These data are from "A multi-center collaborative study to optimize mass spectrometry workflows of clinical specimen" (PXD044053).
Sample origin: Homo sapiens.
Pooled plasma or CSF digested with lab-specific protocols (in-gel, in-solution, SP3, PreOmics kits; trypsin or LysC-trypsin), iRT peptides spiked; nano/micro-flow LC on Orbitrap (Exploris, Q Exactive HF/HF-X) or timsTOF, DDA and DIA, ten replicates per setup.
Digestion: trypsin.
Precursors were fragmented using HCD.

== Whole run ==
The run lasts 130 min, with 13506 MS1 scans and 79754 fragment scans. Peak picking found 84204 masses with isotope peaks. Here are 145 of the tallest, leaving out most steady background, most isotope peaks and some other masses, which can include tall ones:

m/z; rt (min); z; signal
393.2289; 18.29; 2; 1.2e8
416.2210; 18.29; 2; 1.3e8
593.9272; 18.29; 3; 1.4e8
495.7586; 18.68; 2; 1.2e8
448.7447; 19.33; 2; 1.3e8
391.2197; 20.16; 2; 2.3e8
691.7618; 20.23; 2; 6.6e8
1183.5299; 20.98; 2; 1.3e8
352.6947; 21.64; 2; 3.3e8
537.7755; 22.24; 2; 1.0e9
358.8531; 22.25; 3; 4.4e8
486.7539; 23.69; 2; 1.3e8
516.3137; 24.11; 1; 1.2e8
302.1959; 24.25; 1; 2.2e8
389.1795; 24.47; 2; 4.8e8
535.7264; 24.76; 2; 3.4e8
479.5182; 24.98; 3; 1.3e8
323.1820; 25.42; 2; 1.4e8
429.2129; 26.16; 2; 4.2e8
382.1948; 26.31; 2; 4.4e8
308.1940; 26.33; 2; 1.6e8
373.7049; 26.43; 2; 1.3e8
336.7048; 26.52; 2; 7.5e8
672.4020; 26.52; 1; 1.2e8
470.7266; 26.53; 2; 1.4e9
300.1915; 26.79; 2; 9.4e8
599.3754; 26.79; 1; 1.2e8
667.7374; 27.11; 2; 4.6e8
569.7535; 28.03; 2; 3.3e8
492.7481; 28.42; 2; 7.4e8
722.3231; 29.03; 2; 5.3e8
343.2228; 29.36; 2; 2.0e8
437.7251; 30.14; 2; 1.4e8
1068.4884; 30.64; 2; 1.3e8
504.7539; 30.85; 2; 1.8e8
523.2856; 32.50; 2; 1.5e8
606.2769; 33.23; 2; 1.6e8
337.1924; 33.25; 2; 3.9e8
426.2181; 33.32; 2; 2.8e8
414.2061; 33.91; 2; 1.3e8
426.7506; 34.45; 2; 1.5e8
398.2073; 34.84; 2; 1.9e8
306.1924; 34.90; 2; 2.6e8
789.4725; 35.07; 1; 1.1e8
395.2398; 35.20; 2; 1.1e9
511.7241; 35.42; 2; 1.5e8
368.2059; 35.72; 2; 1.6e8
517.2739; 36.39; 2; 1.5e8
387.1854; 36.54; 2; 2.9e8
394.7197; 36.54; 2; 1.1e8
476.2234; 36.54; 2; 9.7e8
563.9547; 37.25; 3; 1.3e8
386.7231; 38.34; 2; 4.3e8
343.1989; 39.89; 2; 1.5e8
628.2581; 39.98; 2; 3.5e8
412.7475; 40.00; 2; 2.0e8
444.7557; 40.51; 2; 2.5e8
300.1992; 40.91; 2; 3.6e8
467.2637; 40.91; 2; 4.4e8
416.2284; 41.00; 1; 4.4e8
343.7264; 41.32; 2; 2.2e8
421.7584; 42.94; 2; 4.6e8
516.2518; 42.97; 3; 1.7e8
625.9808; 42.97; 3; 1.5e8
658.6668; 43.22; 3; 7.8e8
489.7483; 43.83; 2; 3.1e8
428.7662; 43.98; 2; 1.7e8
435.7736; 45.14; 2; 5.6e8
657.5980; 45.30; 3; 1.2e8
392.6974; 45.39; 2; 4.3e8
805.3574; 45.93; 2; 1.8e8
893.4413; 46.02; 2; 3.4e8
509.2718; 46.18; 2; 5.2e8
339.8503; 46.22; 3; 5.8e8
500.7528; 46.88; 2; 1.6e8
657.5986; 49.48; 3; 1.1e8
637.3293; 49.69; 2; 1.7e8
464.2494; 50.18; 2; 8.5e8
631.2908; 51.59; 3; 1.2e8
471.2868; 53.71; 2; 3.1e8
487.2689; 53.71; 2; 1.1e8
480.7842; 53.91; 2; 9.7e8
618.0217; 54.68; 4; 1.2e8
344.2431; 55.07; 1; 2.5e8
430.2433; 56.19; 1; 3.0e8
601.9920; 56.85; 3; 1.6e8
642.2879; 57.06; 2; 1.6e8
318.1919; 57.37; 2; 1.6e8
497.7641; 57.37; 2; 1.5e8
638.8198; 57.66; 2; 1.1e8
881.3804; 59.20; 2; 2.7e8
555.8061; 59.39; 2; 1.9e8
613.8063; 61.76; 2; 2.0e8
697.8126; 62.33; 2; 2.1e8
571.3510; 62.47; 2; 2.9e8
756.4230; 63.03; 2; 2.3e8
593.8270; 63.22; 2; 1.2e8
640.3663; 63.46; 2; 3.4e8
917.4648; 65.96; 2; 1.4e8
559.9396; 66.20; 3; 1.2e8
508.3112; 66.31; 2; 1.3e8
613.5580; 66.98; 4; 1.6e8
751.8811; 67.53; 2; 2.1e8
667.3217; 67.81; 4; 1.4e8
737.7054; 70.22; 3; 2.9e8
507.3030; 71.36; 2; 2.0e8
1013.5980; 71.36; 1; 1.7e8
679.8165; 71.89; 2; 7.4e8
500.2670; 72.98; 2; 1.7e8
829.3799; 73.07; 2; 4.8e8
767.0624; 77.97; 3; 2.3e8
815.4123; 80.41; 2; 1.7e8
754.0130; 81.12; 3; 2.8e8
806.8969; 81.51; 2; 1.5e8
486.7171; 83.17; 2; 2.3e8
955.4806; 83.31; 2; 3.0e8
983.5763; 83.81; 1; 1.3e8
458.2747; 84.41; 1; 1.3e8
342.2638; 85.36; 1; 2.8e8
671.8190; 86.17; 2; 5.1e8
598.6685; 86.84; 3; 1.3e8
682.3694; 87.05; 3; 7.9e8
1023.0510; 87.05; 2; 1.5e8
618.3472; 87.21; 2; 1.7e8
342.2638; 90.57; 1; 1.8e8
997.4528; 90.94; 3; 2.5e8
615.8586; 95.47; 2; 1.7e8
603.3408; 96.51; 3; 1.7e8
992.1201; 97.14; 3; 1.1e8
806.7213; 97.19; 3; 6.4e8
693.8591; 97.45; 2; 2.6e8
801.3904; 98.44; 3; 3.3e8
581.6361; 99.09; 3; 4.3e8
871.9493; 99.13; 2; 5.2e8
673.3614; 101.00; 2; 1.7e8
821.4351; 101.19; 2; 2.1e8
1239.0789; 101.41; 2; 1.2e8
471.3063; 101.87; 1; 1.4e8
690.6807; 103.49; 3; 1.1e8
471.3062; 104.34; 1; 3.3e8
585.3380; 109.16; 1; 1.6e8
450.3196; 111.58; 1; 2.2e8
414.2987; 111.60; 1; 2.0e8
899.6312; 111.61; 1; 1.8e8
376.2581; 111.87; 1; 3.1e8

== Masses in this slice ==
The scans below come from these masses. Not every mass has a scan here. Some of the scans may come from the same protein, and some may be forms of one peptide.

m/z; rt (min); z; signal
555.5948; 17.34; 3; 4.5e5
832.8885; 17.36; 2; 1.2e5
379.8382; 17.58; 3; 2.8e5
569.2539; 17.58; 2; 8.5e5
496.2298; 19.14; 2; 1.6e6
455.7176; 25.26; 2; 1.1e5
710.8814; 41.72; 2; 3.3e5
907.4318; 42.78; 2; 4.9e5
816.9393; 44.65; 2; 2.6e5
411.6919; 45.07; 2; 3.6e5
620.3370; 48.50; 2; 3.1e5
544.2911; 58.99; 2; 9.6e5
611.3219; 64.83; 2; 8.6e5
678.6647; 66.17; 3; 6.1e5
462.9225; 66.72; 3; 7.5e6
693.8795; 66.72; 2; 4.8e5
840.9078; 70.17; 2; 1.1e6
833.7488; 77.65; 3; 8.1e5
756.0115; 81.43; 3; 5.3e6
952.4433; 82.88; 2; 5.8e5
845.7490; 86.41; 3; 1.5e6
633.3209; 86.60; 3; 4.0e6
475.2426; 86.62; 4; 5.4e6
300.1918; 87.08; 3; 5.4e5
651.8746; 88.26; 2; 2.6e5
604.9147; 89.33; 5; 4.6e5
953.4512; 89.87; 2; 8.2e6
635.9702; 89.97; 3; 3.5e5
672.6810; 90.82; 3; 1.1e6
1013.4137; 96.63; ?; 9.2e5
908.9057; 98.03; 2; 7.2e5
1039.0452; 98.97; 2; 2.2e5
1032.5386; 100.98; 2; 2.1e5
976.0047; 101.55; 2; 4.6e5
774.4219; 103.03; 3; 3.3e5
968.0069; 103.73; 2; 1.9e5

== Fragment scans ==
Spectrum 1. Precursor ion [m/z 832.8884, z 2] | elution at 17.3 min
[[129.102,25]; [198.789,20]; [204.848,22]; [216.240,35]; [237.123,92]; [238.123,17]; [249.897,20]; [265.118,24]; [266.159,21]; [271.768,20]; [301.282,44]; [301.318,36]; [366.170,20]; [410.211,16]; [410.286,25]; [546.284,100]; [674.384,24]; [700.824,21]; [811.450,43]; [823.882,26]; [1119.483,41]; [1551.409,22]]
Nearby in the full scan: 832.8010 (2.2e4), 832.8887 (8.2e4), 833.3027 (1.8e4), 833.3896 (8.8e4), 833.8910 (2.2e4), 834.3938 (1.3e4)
Proposed peptide: TYTC[+57.0215]NVDHKPSNTK - 90%
Identified fragments: y1-H2O+ 129.102, a2+ 237.123, b2+ 265.118, internal HK 266.159, b3+ 366.170, y5+ 546.284, y6+ 674.384, y12++ 700.824, y7+ 811.450, prec-H2O++ 823.882, b9+ 1119.483

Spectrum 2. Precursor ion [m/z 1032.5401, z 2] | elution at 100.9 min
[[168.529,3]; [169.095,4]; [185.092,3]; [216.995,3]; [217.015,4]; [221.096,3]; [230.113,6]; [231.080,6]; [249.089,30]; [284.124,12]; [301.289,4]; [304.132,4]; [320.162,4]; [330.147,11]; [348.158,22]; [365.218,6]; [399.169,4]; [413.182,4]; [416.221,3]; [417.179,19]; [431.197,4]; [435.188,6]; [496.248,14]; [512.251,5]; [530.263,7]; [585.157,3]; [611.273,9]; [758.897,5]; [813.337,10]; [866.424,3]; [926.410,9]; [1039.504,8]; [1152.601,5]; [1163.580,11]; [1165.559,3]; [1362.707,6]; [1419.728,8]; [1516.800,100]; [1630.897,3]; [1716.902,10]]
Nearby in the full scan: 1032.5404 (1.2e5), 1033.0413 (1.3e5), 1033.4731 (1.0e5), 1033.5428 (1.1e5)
Proposed peptide: M[+15.9949]TVSLPGPILLLSDDSSFR - 99%
Identified fragments: b2-CH4SO+ 185.092, a2+ 221.096, b2-H2O+ 231.080, b2+ 249.089, a3+ 320.162, b3-H2O+ 330.147, b3+ 348.158, internal LPGP 365.218, b4-H2O+ 417.179, b4+ 435.188, y4+ 496.248, b5-H2O+ 530.263, y5+ 611.273, y14++ 758.897, y7+ 813.337, y8+ 926.410, y9+ 1039.504, y10+ 1152.601, y12+ 1362.707, y13+ 1419.728, y14+ 1516.800, y16+ 1716.902

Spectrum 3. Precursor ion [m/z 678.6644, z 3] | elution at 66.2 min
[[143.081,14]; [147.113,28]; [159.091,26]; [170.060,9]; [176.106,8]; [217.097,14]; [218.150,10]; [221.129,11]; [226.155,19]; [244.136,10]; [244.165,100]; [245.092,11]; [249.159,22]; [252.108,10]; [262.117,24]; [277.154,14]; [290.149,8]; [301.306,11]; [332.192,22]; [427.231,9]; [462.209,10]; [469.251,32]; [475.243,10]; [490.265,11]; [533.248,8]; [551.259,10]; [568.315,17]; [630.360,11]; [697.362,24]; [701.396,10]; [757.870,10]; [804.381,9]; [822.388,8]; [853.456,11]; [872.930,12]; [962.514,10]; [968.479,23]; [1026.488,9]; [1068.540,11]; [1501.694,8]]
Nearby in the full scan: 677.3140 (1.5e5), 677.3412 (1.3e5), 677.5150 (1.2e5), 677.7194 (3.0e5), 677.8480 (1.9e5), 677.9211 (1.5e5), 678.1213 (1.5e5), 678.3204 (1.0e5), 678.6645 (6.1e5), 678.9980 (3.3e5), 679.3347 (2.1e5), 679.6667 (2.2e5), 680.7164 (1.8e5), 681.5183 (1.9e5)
Proposed peptide: EVQFNWYVDGVEVHNAK - 99%
Identified fragments: y1+ 147.113, immonium W 159.091, y2+ 218.150, y3+ 332.192, y8++ 427.231, y4+ 469.251, y5+ 568.315, y6+ 697.362, y8+ 853.456, y9+ 968.479

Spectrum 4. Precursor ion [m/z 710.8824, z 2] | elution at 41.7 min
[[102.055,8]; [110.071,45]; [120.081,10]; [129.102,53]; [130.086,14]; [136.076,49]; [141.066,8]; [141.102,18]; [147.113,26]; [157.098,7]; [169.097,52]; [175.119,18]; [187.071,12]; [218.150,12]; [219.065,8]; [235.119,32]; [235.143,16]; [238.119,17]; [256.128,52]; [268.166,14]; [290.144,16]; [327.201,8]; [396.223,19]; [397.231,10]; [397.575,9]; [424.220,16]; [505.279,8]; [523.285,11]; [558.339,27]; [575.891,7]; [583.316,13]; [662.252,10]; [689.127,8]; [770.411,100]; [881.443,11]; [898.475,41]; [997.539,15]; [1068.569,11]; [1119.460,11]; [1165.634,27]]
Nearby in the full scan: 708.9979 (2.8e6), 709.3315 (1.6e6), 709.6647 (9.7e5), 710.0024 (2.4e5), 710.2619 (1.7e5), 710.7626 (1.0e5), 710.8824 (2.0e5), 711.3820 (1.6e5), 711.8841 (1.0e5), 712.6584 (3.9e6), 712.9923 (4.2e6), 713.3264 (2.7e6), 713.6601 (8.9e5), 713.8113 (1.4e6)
Proposed peptide: PASPAVQPDAALQR - 99%
Identified fragments: a2+ 141.102, b2+ 169.097, y1+ 175.119, internal DA 187.071, b3-H2O+ 238.119, b3+ 256.128, internal PAV 268.166, a5+ 396.223, b5+ 424.220, b6-H2O+ 505.279, b6+ 523.285, y5+ 558.339, y11++ 583.316, y7+ 770.411, y8-NH3+ 881.443, y8+ 898.475, y9+ 997.539, y10+ 1068.569, y11+ 1165.634

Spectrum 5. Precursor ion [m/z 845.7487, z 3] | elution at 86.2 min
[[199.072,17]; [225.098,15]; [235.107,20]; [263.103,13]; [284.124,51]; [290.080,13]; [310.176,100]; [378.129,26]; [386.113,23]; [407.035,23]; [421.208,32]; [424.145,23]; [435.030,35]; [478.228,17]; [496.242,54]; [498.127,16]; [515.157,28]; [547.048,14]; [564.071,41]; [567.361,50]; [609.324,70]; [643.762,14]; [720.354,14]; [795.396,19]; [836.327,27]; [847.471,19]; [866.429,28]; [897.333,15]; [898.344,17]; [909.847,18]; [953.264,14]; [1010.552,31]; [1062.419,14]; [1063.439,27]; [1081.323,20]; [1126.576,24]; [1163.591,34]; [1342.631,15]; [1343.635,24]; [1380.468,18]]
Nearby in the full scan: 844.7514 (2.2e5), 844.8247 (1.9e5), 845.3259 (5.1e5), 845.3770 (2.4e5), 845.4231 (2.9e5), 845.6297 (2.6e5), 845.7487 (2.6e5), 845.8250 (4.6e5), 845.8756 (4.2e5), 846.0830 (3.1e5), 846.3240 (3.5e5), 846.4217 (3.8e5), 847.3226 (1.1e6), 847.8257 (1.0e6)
Proposed peptide: TTPPM[+15.9949]LDSDGSFFLYSK[+57.0215]LTVDK - 30% / anything else - 70%
Identified fragments: y7+ 847.471, y8+ 1010.552

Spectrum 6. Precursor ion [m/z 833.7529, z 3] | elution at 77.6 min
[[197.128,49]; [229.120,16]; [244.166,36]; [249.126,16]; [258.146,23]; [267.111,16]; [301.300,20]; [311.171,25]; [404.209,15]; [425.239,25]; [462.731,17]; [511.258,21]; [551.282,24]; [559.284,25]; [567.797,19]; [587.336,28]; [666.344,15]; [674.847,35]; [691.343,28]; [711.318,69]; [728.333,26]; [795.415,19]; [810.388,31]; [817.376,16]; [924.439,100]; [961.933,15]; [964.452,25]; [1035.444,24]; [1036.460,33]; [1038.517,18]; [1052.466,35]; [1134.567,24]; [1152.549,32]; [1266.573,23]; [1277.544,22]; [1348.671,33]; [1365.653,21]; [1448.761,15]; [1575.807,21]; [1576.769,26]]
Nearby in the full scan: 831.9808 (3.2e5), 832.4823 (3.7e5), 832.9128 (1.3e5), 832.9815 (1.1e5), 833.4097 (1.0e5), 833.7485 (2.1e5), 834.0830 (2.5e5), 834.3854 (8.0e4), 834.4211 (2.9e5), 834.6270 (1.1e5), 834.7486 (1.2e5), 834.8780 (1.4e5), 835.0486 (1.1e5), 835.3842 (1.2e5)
Proposed peptide: PVNTFVHEPLVDVQNVC[+57.0215]FQEK - 99%
Identified fragments: b2+ 197.128, y2-H2O+ 258.146, b3+ 311.171, y3+ 404.209, internal PLVD 425.239, b8++ 462.731, b9++ 511.258, y4+ 551.282, b5+ 559.284, b10++ 567.797, b12-NH3++ 666.344, b12++ 674.847, y5+ 711.318, b7+ 795.415, y6+ 810.388, y7+ 924.439, y8-NH3+ 1035.444, y8+ 1052.466, y10+ 1266.573, b12+ 1348.671, y11+ 1365.653, b14+ 1575.807

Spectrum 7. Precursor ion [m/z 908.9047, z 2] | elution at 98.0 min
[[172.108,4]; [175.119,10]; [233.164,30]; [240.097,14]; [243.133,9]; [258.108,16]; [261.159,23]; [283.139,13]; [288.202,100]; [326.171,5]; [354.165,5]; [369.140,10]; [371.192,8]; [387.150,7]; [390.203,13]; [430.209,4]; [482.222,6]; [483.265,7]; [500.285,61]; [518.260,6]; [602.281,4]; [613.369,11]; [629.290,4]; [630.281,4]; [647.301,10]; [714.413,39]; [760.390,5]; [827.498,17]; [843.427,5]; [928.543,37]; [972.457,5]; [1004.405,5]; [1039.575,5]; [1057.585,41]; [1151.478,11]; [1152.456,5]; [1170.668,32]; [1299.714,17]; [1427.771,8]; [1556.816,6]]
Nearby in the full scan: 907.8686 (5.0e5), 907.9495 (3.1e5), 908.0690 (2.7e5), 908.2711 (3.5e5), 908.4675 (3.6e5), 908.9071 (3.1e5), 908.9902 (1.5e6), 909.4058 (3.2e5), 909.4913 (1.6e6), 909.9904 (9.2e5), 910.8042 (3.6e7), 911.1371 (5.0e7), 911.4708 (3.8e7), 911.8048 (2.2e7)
Proposed peptide: AGEDPHSFYFPGQFAF - 55% / anything else - 45%
Identified fragments: b3-H2O+ 240.097, b3+ 258.108, b9+ 1004.405, b10+ 1151.478

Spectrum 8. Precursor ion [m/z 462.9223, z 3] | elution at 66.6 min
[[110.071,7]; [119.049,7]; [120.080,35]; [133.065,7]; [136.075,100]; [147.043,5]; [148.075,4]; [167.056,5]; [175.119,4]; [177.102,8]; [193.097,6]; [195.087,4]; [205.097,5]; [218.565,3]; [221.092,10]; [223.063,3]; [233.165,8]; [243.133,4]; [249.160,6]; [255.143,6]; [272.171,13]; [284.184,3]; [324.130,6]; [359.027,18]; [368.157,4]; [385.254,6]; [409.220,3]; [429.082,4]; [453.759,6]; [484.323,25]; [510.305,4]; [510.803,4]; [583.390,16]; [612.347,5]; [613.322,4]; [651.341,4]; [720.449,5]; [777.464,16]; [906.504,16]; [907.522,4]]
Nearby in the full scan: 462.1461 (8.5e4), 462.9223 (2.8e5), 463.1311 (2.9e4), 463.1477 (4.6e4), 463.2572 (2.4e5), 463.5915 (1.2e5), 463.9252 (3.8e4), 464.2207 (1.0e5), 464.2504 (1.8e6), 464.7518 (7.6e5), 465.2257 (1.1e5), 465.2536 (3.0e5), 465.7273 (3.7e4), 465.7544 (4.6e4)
Proposed peptide: YGFIEGHVVIPR - 99%
Identified fragments: immonium H 110.071, immonium F 120.080, immonium Y 136.075, y1+ 175.119, internal GF-CO 177.102, a2+ 193.097, internal GH 195.087, internal GF 205.097, b2+ 221.092, internal IE 243.133, y2-NH3+ 255.143, y2+ 272.171, internal EGH 324.130, b3+ 368.157, y3+ 385.254, y8++ 453.759, y4+ 484.323, y9++ 510.305, y9++ isotope 510.803, y5+ 583.390, y11++ 612.347, y6+ 720.449, y7+ 777.464, y8+ 906.504

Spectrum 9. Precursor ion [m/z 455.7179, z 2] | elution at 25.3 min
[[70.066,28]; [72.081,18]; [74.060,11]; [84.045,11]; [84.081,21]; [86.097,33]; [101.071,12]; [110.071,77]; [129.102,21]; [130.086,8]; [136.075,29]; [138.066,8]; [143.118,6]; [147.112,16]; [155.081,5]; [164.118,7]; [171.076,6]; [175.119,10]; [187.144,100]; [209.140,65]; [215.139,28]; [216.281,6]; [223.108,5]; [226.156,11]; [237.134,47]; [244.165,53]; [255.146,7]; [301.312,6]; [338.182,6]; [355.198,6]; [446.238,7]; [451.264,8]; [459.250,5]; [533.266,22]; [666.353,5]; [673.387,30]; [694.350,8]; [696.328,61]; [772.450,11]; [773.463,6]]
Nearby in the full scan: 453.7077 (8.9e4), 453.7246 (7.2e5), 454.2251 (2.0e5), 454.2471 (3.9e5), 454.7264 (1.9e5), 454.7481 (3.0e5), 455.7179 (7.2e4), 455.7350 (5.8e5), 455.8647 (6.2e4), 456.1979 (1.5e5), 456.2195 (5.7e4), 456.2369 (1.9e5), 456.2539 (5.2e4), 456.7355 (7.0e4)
Proposed peptide: TDQDLYR - 90%
Identified fragments: a1+ 74.060, immonium Q-NH3 84.045, immonium L/I 86.097, immonium Q 101.071, immonium Y 136.075, y1+ 175.119, y2+ 338.182, y3+ 451.264, y5+ 694.350

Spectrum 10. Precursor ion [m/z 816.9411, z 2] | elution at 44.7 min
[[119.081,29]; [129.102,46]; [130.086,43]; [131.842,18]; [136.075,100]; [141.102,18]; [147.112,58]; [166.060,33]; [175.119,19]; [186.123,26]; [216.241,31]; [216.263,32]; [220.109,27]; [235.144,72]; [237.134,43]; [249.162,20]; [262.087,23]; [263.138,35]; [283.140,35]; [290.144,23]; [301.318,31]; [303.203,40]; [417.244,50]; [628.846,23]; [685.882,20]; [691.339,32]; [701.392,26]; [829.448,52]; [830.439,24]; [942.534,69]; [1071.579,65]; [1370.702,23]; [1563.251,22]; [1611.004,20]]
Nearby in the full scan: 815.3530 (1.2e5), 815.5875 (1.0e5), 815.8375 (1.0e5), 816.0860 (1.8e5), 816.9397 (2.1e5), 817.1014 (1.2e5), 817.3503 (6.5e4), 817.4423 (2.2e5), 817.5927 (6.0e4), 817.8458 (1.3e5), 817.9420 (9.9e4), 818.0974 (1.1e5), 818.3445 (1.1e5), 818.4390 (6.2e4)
Proposed peptide: YVNK[+57.0215]EIQNAVNGVK - 75% / anything else - 25%
Identified fragments: y1-H2O+ 129.102, y1-NH3+ 130.086, immonium Y 136.075, y1+ 147.112, a2+ 235.144, b2+ 263.138, y3+ 303.203, y4+ 417.244, y11++ 628.846, b5+ 691.339, y7+ 701.392, y8+ 829.448, y9+ 942.534, y10+ 1071.579

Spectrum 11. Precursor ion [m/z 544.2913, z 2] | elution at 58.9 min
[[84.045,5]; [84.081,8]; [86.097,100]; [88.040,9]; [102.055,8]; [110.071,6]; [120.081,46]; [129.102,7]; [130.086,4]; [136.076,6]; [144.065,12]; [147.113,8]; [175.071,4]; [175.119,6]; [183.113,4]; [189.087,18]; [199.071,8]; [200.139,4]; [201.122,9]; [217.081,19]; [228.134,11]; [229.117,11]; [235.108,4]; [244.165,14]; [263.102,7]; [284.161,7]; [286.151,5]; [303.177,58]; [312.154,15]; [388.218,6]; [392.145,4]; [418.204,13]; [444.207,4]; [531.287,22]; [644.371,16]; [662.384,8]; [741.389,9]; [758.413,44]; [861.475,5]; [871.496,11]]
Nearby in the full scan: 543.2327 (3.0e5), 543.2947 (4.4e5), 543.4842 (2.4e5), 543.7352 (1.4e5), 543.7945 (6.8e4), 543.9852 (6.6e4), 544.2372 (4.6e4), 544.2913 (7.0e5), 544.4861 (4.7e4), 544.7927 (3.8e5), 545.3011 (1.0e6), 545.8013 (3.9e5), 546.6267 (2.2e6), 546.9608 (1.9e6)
Proposed peptide: DTINLLDQR - 99%
Identified fragments: immonium Q-NH3 84.045, immonium L/I 86.097, a1+ 88.040, y1+ 175.119, a2+ 189.087, b2-H2O+ 199.071, internal IN-CO 200.139, internal LD-CO 201.122, b2+ 217.081, internal IN 228.134, internal LD 229.117, y2-NH3+ 286.151, y2+ 303.177, b3-H2O+ 312.154, y3+ 418.204, b4+ 444.207, y4+ 531.287, y5+ 644.371, y6-NH3+ 741.389, y6+ 758.413, y7+ 871.496

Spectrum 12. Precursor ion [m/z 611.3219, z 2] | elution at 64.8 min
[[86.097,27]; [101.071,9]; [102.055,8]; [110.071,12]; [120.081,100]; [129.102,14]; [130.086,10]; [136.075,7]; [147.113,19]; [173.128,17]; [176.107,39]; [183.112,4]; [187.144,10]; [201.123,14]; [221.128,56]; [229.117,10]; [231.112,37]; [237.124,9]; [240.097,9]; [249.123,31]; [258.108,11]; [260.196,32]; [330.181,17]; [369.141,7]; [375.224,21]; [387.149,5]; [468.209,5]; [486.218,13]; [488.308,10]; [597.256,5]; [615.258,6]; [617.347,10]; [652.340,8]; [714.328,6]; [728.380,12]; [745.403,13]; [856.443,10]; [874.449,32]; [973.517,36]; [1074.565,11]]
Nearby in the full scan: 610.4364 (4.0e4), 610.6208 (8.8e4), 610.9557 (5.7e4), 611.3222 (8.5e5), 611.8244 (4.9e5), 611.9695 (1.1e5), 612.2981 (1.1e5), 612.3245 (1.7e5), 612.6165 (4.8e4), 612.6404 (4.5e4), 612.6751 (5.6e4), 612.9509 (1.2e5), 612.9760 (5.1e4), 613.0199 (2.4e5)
Proposed peptide: FTVEQEIDLK - 99%
Identified fragments: immonium L/I 86.097, immonium Q 101.071, immonium E 102.055, immonium F 120.081, y1-H2O+ 129.102, y1-NH3+ 130.086, y1+ 147.113, internal TV-CO 173.128, internal TV-H2O 183.112, internal TV 201.123, a2+ 221.128, internal VE 229.117, b2-H2O+ 231.112, internal EQ-H2O 240.097, b2+ 249.123, internal EQ 258.108, y2+ 260.196, b3-H2O+ 330.181, internal EQE-H2O 369.141, y3+ 375.224, internal EQE 387.149, internal VEQE 486.218, y4+ 488.308, y5+ 617.347, y6-NH3+ 728.380, y6+ 745.403, y7-H2O+ 856.443, y7+ 874.449, y8+ 973.517, y9+ 1074.565

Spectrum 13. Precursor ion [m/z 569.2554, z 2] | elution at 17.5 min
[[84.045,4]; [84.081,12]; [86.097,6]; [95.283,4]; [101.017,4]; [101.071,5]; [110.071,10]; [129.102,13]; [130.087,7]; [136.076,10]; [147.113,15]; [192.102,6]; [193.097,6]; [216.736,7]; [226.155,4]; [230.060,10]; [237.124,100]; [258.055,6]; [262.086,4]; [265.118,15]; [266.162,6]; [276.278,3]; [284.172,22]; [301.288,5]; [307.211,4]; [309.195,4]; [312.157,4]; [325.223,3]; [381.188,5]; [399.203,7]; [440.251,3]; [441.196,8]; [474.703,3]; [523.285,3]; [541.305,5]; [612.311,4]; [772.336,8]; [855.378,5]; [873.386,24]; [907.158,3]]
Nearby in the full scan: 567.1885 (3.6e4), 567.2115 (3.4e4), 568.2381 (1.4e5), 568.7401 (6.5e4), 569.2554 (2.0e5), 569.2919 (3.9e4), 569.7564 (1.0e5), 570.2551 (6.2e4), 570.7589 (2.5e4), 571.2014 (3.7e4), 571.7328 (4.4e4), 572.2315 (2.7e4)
Proposed peptide: TYTC[+57.0215]NVDHK - 99%
Identified fragments: immonium K-NH3 84.081, immonium H 110.071, y1-H2O+ 129.102, y1-NH3+ 130.087, immonium Y 136.076, y1+ 147.113, a2+ 237.124, internal TC[+57.0215] 262.086, b2+ 265.118, y2-H2O+ 266.162, y2+ 284.172, y3-H2O+ 381.188, y3+ 399.203, y5+ 612.311, y6+ 772.336, y7-H2O+ 855.378, y7+ 873.386

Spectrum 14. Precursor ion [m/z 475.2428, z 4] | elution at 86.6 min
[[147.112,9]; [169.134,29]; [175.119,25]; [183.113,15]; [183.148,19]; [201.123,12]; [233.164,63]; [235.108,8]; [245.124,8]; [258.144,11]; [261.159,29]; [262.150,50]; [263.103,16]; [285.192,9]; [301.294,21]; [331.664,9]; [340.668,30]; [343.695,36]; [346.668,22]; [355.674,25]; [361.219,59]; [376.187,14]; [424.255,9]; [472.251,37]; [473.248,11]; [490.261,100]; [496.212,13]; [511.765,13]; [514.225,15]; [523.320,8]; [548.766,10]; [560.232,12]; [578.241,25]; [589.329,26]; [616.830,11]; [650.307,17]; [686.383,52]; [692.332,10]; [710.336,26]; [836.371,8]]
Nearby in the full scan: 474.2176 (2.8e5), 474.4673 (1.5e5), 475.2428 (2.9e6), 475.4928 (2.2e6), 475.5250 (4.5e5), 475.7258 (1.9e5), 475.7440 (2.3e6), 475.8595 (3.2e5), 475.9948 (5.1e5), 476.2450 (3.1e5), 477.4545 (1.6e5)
Proposed peptide: LFDSDPITVTVPVEVSR with an aluminium ion in place of three protons (+23.958 Da) (unlocalised) - 90%
Identified fragments: y1+ 175.119, internal TV-H2O 183.113, internal TV 201.123, a2+ 233.164, internal FD-CO 235.108, y2-NH3+ 245.124, b2+ 261.159, y2+ 262.150, internal FD 263.103, y6-H2O++ 346.668, y6++ 355.674, y3+ 361.219, b3+ 376.187, y4-H2O+ 496.212, y4+ 514.225, b5-H2O+ 560.232, b5+ 578.241, y6-H2O+ 692.332, y6+ 710.336

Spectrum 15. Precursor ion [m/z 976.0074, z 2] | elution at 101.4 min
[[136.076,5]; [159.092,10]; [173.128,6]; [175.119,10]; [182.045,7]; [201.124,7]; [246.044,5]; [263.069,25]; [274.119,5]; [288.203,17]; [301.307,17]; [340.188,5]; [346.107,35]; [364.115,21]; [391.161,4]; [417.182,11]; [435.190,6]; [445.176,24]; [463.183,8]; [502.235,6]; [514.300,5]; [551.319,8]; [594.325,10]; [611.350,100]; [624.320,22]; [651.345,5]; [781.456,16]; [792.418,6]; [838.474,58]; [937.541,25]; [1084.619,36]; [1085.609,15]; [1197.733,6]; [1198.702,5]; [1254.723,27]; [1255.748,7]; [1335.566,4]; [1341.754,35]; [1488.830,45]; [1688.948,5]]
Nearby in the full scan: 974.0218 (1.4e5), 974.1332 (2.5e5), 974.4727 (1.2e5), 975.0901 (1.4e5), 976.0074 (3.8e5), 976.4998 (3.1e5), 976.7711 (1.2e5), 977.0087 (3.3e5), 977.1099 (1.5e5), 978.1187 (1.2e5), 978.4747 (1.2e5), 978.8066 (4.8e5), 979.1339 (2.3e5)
Proposed peptide: DM[+15.9949]TVFSGLFVGGLPPELR - 99%
Identified fragments: internal TV-CO 173.128, y1+ 175.119, internal TV 201.124, b2+ 263.069, y2+ 288.203, internal PEL 340.188, b3-H2O+ 346.107, b3+ 364.115, a4+ 435.190, b4-H2O+ 445.176, b4+ 463.183, y4+ 514.300, y5-NH3+ 594.325, y5+ 611.350, y7+ 781.456, y8+ 838.474, y9+ 937.541, y10+ 1084.619, y12+ 1254.723, y13+ 1341.754, y14+ 1488.830, y16+ 1688.948

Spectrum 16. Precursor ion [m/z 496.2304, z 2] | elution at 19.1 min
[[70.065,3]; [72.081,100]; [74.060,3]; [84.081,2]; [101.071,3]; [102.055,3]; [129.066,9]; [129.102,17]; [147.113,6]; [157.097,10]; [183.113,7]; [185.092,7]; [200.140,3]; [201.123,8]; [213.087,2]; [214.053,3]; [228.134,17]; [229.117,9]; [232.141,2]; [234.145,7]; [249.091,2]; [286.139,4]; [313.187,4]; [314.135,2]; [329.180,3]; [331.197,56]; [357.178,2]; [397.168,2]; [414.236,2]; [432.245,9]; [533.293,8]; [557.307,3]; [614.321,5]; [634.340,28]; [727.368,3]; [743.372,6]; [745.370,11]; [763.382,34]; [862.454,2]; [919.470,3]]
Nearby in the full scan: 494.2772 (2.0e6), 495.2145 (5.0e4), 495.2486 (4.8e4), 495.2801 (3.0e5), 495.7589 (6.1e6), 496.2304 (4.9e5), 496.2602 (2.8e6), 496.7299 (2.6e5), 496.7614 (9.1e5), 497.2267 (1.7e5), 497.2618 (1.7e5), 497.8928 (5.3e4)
Proposed peptide: TM[+15.9949]EGPVEGR - 98%
Identified fragments: immonium P 70.065, immonium V 72.081, a1+ 74.060, immonium E 102.055, b2-CH4SO+ 185.092, y2+ 232.141, b2+ 249.091, internal VEG 286.139, b3-CH4SO+ 314.135, y5+ 557.307, y7+ 743.372
Apparently also in the isolation window: AGVETTTPSK (2+, m/z 495.76): b2+ 129.066, y1+ 147.113, b3+ 228.134, y2+ 234.145, y3+ 331.197, b4+ 357.178, y4+ 432.245, y5+ 533.293, y6+ 634.340, y7+ 763.382, y8+ 862.454, y9+ 919.470

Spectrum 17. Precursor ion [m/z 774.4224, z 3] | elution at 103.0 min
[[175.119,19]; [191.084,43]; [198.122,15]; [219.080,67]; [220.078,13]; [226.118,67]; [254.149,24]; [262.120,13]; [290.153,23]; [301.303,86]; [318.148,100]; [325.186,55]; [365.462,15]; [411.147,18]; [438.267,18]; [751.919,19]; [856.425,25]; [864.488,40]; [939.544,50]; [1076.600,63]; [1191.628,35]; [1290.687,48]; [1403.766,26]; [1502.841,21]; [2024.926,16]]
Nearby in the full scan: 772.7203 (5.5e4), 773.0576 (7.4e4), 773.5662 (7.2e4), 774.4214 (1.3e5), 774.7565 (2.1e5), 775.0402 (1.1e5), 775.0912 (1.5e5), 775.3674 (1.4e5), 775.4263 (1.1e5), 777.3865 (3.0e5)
Proposed peptide: M[+15.9949]AVLYPQVIVDHPFFFLIR - 99%
Identified fragments: y1+ 175.119, a2+ 191.084, internal PQ-CO 198.122, b2+ 219.080, internal PQ 226.118, b3-CH4SO+ 254.149, a3+ 290.153, b3+ 318.148, internal PQV 325.186, internal PQVI 438.267, y12++ 751.919, y14++ 864.488, y7+ 939.544, y8+ 1076.600, y9+ 1191.628, y10+ 1290.687, y11+ 1403.766, y12+ 1502.841

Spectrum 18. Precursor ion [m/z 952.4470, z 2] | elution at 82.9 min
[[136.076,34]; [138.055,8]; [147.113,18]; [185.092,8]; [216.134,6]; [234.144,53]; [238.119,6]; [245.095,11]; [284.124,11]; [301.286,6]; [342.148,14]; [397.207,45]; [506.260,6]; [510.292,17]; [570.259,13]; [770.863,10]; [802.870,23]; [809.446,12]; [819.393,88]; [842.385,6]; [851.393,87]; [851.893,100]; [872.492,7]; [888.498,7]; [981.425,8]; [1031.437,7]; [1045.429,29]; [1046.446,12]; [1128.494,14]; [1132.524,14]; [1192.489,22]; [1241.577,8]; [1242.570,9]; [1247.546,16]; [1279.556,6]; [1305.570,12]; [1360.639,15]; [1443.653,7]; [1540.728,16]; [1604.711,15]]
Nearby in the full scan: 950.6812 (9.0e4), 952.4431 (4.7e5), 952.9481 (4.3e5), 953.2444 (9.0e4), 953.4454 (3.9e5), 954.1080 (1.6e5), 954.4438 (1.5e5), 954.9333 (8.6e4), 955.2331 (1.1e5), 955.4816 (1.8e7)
Proposed peptide: TTPPM[+15.9949]LDSD[-18.0106]GSFFLYSK - 35% / TTPPM[+15.9949]LDSDGS[-18.0106]FFLYSK - 30% / TTPPM[+15.9949]LDS[-18.0106]DGSFFLYSK - 15% / anything else - 20%
These differ only in where the modification sits.
Identified fragments, taking the likeliest candidate: immonium Y 136.076, y1+ 147.113, b2-H2O+ 185.092, y2-H2O+ 216.134, y2+ 234.144, internal PM[+15.9949] 245.095, internal PPM[+15.9949] 342.148, b4+ 397.207, y4+ 510.292, internal PPM[+15.9949]LD 570.259, y14-CH4SO++ 770.863, y14++ 802.870, y15-CH4SO++ 819.393, y15-H2O++ 842.385, y15++ 851.393, y15++ isotope 851.893, y10+ 1132.524, y12+ 1360.639, y14-CH4SO+ 1540.728

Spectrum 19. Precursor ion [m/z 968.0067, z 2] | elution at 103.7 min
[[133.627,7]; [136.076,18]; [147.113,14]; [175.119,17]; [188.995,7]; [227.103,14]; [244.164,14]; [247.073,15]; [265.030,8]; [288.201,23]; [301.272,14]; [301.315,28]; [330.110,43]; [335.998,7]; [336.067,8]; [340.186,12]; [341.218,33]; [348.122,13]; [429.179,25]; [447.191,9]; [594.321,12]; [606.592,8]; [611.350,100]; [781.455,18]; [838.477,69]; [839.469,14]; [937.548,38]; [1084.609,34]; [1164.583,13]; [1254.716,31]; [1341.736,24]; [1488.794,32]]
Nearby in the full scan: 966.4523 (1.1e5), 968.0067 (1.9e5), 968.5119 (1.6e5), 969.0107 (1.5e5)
Against scan 15, the neutral mass is about 16.00 Da lighter. The peaks in common include that scan's y2+, y5+, y7+, y8+, y9+, y10+, y12+ and y13+. Shifted by that mass: scan 15's b2+ to 247.073, b3+ to 348.122, b4+ to 447.191.
Proposed peptide: DMTVFSGLFVGGLPPELR - 99%
Identified fragments: y1+ 175.119, internal PE 227.103, b2+ 247.073, y2+ 288.201, b3-H2O+ 330.110, internal PEL 340.186, b3+ 348.122, b4-H2O+ 429.179, b4+ 447.191, y5-NH3+ 594.321, y5+ 611.350, y7+ 781.455, y8+ 838.477, y9+ 937.548, y10+ 1084.609, y12+ 1254.716, y13+ 1341.736

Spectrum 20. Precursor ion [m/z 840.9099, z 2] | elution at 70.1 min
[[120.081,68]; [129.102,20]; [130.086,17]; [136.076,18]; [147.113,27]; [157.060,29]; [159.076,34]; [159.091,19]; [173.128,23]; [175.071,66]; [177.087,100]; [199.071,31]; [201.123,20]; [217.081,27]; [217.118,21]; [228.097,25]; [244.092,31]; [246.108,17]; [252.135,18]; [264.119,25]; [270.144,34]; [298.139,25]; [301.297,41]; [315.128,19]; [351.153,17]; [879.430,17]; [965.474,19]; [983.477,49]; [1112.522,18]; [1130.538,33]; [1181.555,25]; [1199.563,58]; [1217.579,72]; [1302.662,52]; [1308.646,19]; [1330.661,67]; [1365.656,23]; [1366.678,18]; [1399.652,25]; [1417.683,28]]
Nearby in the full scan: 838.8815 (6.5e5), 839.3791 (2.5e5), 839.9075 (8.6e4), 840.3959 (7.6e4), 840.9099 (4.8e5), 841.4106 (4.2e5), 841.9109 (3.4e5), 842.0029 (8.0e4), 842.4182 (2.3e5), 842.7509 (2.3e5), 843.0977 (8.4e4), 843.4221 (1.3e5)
Proposed peptide: ESVGPLREDFSLSSSA - 99%
Identified fragments: immonium F 120.081, internal SS-H2O 157.060, y2-H2O+ 159.076, internal SL-CO 173.128, internal SS 175.071, y2+ 177.087, b2-H2O+ 199.071, internal SL 201.123, b2+ 217.081, y3-H2O+ 246.108, y3+ 264.119, b3-H2O+ 298.139, y4+ 351.153, b9-H2O+ 965.474, b9+ 983.477, b10-H2O+ 1112.522, b10+ 1130.538, b11-H2O+ 1199.563, b11+ 1217.579, a12+ 1302.662, y12+ 1308.646, b12+ 1330.661, y13+ 1365.656, b13+ 1417.683

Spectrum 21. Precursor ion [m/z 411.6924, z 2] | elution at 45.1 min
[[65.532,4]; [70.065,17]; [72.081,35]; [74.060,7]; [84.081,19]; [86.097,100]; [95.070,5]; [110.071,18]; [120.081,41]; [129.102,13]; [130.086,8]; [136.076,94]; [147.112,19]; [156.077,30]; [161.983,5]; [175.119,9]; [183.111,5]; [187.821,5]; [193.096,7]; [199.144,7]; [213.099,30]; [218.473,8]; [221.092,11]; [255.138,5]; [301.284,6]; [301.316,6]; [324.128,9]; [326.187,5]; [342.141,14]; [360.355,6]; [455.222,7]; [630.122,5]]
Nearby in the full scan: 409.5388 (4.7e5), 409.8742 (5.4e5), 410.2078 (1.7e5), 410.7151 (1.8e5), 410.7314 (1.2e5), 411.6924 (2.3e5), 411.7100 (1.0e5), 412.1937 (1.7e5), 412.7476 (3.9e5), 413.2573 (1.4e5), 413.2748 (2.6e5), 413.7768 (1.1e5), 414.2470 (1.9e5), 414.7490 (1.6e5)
Proposed peptide: YGFIEGH - 98%
Identified fragments: immonium L/I 86.097, immonium H 110.071, immonium F 120.081, immonium Y 136.076, y1+ 156.077, a2+ 193.096, y2+ 213.099, b2+ 221.092, y3-H2O+ 324.128, y3+ 342.141, y4+ 455.222

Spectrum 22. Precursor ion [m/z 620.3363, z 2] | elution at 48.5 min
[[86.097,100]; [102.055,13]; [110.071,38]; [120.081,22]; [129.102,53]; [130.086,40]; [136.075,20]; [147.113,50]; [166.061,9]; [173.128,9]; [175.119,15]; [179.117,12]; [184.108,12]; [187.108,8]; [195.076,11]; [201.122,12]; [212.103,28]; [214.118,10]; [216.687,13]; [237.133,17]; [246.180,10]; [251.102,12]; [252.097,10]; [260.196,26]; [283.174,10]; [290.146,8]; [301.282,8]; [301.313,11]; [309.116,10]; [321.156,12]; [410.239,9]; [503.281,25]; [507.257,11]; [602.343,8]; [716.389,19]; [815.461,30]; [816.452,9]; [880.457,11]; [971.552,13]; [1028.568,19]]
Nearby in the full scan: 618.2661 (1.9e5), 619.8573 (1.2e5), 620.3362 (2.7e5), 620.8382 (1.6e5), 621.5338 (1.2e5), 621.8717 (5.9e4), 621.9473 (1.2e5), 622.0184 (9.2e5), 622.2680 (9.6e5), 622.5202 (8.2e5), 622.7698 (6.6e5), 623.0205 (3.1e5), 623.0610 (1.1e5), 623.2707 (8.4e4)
Proposed peptide: NPGGVVNVGADIK - 99%
Identified fragments: immonium L/I 86.097, y1-H2O+ 129.102, y1-NH3+ 130.086, y1+ 147.113, a2+ 184.108, b2-NH3+ 195.076, b2+ 212.103, internal VN 214.118, b3-NH3+ 252.097, y2+ 260.196, b4-NH3+ 309.116, internal PGGVV 410.239, y5+ 503.281, b6-NH3+ 507.257, y6+ 602.343, y7+ 716.389, y8+ 815.461, y10+ 971.552, y11+ 1028.568

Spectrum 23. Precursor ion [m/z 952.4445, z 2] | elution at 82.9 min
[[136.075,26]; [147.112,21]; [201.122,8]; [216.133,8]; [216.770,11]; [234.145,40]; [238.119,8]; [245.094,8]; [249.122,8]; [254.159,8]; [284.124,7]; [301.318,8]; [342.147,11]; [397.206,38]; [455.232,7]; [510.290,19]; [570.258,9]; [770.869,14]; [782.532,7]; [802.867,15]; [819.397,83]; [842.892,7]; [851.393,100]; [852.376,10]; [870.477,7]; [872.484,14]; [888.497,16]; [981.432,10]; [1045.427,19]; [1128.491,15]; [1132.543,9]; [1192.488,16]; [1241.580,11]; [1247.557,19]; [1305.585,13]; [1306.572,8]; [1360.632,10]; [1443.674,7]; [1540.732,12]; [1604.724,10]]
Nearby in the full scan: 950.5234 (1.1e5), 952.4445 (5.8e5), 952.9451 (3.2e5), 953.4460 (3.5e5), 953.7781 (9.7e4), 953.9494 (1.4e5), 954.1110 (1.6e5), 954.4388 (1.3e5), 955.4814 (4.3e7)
Proposed peptide: TTPPM[+15.9949]LDSD[-18.0106]GSFFLYSK - 40% / TTPPM[+15.9949]LDS[-18.0106]DGSFFLYSK - 20% / TTPPM[+15.9949]LDSDGS[-18.0106]FFLYSK - 20% / TTPPM[+15.9949]LD[-18.0106]SDGSFFLYSK - 5% / anything else - 15%
These differ only in where the modification sits.
Identified fragments, taking the likeliest candidate: immonium Y 136.075, y1+ 147.112, y2-H2O+ 216.133, y2+ 234.145, internal PM[+15.9949] 245.094, internal PPM[+15.9949] 342.147, b4+ 397.206, internal PPM[+15.9949]L 455.232, y4+ 510.290, internal PPM[+15.9949]LD 570.258, y14-CH4SO++ 770.869, y14++ 802.867, y15-CH4SO++ 819.397, y15++ 851.393, y11+ 1247.557, y12+ 1360.632, y13-CH4SO+ 1443.674, y14-CH4SO+ 1540.732, y14+ 1604.724

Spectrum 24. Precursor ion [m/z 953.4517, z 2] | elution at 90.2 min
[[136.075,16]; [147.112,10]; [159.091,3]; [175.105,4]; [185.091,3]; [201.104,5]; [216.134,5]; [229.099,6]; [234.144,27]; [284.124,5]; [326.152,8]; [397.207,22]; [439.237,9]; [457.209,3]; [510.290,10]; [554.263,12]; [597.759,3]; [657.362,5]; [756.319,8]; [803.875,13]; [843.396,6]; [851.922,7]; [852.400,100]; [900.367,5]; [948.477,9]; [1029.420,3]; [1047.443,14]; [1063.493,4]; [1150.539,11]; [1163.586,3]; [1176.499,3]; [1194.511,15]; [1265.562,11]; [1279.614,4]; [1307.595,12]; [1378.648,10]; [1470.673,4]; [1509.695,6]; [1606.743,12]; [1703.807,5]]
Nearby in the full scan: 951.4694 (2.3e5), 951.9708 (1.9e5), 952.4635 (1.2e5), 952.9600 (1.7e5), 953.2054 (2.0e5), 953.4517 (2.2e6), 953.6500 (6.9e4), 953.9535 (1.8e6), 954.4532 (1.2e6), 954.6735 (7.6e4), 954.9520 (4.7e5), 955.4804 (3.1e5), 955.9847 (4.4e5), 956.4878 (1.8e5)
Proposed peptide: TTPPMLDSDGSFFLYSK - 99%
Identified fragments: immonium Y 136.075, y1+ 147.112, a2+ 175.105, b2-H2O+ 185.091, internal PM-CO 201.104, y2-H2O+ 216.134, internal PM 229.099, y2+ 234.144, internal PPM 326.152, b4+ 397.207, internal PPML 439.237, internal PMLD 457.209, y4+ 510.290, internal PPMLD 554.263, y5+ 657.362, y14++ 803.875, b8+ 843.396, y15++ 852.400, y8+ 948.477, y10+ 1150.539, y11+ 1265.562, y12+ 1378.648, b14+ 1509.695, y14+ 1606.743, y15+ 1703.807

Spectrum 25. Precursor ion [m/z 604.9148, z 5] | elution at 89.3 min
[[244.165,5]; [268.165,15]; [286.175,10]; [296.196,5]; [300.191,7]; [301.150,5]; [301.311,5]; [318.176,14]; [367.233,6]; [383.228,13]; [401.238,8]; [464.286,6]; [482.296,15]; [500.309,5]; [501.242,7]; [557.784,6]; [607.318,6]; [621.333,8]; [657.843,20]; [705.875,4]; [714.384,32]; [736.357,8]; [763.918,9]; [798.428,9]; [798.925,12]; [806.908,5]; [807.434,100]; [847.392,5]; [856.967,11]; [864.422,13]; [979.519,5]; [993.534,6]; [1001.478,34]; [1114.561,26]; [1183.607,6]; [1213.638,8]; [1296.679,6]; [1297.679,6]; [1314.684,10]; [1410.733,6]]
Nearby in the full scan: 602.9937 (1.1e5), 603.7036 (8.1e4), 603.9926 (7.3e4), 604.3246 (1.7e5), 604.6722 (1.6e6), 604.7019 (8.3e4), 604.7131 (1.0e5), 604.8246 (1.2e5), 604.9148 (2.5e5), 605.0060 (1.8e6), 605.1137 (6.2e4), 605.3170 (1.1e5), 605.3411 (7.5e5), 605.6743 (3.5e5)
Proposed peptide: no reliable match

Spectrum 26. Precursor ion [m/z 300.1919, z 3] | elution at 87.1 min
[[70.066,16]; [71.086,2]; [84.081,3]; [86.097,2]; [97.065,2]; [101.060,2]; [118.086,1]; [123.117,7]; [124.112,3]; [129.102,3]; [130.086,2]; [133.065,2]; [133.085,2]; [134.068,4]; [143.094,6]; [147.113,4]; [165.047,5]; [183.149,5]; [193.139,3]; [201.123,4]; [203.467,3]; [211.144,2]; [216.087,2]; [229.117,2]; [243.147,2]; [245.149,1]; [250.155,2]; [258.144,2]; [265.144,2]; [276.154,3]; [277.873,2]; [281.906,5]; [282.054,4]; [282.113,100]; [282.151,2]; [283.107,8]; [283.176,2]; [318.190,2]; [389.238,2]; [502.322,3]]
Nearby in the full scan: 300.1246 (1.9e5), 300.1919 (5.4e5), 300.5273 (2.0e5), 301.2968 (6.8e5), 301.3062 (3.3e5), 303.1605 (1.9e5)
Proposed peptide: VTPVLLEK - 90%
Identified fragments: immonium P 70.066, immonium K-NH3 84.081, immonium L/I 86.097, y1-H2O+ 129.102, y1-NH3+ 130.086, y1+ 147.113, b2+ 201.123, y2-H2O+ 258.144, y2+ 276.154, y3+ 389.238, y4+ 502.322

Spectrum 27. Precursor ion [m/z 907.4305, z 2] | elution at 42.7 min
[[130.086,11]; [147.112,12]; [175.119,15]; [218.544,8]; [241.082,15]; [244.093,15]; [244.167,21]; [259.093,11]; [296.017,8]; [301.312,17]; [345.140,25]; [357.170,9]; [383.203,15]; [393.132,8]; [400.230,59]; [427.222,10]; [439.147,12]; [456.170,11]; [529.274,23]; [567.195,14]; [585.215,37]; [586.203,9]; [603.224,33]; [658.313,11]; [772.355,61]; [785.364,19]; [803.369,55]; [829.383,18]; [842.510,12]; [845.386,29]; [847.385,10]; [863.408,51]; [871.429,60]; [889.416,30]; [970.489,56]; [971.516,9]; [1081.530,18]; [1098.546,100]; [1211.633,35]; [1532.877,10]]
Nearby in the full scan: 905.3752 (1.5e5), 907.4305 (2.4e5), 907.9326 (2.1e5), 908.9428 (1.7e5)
Proposed peptide: EETNEIQVVNEEPQR - 99%
Identified fragments: y1+ 175.119, b2-H2O+ 241.082, internal NE 244.093, b2+ 259.093, internal ETN 345.140, y3-NH3+ 383.203, y3+ 400.230, b4-H2O+ 456.170, y4+ 529.274, b5-H2O+ 585.215, b5-NH3+ 586.203, b5+ 603.224, y5+ 658.313, y6+ 772.355, y7+ 871.429, y8+ 970.489, y9-NH3+ 1081.530, y9+ 1098.546, y10+ 1211.633

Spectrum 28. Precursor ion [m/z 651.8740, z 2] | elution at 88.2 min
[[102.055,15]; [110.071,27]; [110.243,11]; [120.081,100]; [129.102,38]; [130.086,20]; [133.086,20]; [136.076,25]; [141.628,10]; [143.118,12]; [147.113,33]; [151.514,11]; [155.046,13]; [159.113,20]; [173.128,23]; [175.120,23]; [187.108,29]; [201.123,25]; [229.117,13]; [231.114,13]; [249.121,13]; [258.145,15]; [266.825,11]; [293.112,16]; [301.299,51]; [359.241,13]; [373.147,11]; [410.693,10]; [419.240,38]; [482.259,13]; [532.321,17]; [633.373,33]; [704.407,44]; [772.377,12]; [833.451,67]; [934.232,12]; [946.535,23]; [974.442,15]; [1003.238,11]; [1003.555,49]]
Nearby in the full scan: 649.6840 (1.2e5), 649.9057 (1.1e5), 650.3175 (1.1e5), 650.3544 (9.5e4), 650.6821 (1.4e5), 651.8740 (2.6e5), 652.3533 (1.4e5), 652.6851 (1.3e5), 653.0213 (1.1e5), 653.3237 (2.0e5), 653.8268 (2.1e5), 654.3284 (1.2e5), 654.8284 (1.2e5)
Proposed peptide: VSLGLEATLPFR - 99%
Identified fragments: immonium E 102.055, immonium F 120.081, a2+ 159.113, internal SL-CO 173.128, y1+ 175.120, b2+ 187.108, internal SL 201.123, internal SLG 258.145, y3+ 419.240, y4+ 532.321, y5+ 633.373, y6+ 704.407, y7+ 833.451, y8+ 946.535, y9+ 1003.555

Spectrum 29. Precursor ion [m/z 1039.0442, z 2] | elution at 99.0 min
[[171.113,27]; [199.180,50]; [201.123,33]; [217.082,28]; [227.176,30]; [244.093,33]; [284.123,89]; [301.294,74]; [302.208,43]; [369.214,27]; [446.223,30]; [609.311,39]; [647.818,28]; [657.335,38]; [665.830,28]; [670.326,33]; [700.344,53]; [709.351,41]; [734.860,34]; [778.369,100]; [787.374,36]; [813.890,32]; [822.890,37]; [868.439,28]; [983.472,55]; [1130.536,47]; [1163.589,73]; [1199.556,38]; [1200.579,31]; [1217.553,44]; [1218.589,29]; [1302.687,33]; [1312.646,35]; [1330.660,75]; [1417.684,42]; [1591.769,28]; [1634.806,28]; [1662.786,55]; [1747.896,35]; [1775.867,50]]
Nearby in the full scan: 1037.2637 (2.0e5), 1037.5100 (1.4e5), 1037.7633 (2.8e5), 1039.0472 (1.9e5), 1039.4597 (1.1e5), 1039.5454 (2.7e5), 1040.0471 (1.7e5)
Relative to scan 20, the neutral mass is about 396.27 Da heavier. The peaks in common include that scan's b2+, b9+, b10+, b11+, b12+ and b13+.
Proposed peptide: ESVGPLREDFSLSSSALIGL - 90%
Identified fragments: y2-H2O+ 171.113, internal LI-CO 199.180, internal SL 201.123, b2+ 217.082, internal LI 227.176, y3+ 302.208, b12++ 665.830, b13-H2O++ 700.344, b13++ 709.351, b15-H2O++ 787.374, b16-H2O++ 822.890, b8+ 868.439, b9+ 983.472, b10+ 1130.536, b11-H2O+ 1199.556, b11+ 1217.553, b12-H2O+ 1312.646, b12+ 1330.660, b13+ 1417.684, b15+ 1591.769, b16+ 1662.786, b17+ 1775.867

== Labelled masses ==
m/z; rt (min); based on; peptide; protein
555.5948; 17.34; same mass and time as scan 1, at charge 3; TYTC[+57.0215]NVDHKPSNTK; IGHG2 (or a close relative)
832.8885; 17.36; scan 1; TYTC[+57.0215]NVDHKPSNTK; IGHG2 (or a close relative)
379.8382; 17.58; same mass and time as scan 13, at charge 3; TYTC[+57.0215]NVDHK; IGHG2 (or a close relative)
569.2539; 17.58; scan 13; TYTC[+57.0215]NVDHK; IGHG2 (or a close relative)
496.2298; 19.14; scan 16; TM[+15.9949]EGPVEGR; PTPRN
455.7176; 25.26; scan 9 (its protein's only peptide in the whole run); TDQDLYR; PTPRK (rests on one peptide)
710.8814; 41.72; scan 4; PASPAVQPDAALQR; PTPRN
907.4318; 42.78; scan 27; EETNEIQVVNEEPQR; GOLM1
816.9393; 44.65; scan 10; YVNK[+57.0215]EIQNAVNGVK (uncertain); CLU, if the peptide is right
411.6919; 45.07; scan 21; YGFIEGH; CD44
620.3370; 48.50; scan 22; NPGGVVNVGADIK; PTPRN
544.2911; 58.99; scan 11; DTINLLDQR; GOLM1
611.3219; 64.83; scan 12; FTVEQEIDLK; SERPINI1
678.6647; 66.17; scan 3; EVQFNWYVDGVEVHNAK; IGHG2 (or a close relative)
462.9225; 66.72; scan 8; YGFIEGHVVIPR; CD44
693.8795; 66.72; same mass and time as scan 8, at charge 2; YGFIEGHVVIPR; CD44
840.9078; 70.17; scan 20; ESVGPLREDFSLSSSA; APLP2
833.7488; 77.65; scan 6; PVNTFVHEPLVDVQNVC[+57.0215]FQEK; RNASE1
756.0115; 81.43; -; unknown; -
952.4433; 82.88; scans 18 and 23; TTPPM[+15.9949]LDSD[-18.0106]GSFFLYSK (site uncertain); IGHG2 (or a close relative)
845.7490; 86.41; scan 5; TTPPM[+15.9949]LDSDGSFFLYSK[+57.0215]LTVDK (only a guess); IGHG2 (or a close relative), if the peptide is right
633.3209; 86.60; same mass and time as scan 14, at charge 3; LFDSDPITVTVPVEVSR, carrying an aluminium ion in place of three protons (+23.958 Da) at an undetermined site; CLU
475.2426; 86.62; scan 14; LFDSDPITVTVPVEVSR + an aluminium ion in place of three protons (+23.958 Da) (site open); CLU
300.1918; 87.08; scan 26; VTPVLLEK; PTPRN
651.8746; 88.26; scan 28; VSLGLEATLPFR; PCDHAC2
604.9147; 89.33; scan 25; unknown; -
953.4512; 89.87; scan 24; TTPPMLDSDGSFFLYSK; IGHG2 (or a close relative)
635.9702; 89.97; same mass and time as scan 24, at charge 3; TTPPMLDSDGSFFLYSK; IGHG2 (or a close relative)
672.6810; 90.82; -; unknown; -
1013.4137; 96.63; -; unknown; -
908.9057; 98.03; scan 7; AGEDPHSFYFPGQFAF (uncertain); RARRES2, if the peptide is right
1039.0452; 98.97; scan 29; ESVGPLREDFSLSSSALIGL; APLP2
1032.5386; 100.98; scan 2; M[+15.9949]TVSLPGPILLLSDDSSFR; ZP2
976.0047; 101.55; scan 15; DM[+15.9949]TVFSGLFVGGLPPELR; NRXN1
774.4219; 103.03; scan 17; M[+15.9949]AVLYPQVIVDHPFFFLIR; SERPINI1
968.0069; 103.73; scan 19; DMTVFSGLFVGGLPPELR; NRXN1

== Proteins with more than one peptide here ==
- Scans 1, 3, 13, 18, 23 and 24: 4 peptides of Immunoglobulin heavy constant gamma 2 (IGHG2, P01859). These scans cover residues 80-93, 151-167 and 272-288 of its 395 residues. Each could also come from a close relative. Scan 5 may belong here too.
- Scans 4, 16, 22 and 26: 4 peptides of Receptor-type tyrosine-protein phosphatase-like N (PTPRN, Q16849). These scans cover residues 324-337, 374-386, 388-396 and 440-447 of its 979 residues.
- Scans 8 and 21: 2 peptides of CD44 antigen (CD44, P16070). These scans cover residues 79-90 of its 742 residues.
- Scans 11 and 27: 2 peptides of Golgi membrane protein 1 (GOLM1, Q8NBJ4). These scans cover residues 253-267 and 386-394 of its 401 residues.
- Scans 12 and 17: 2 peptides of Neuroserpin (SERPINI1, Q99574). These scans cover residues 295-304 and 363-381 of its 410 residues.
- Scans 20 and 29: 2 peptides of Amyloid beta precursor like protein 2 (APLP2, Q06481). These scans cover residues 679-698 of its 763 residues.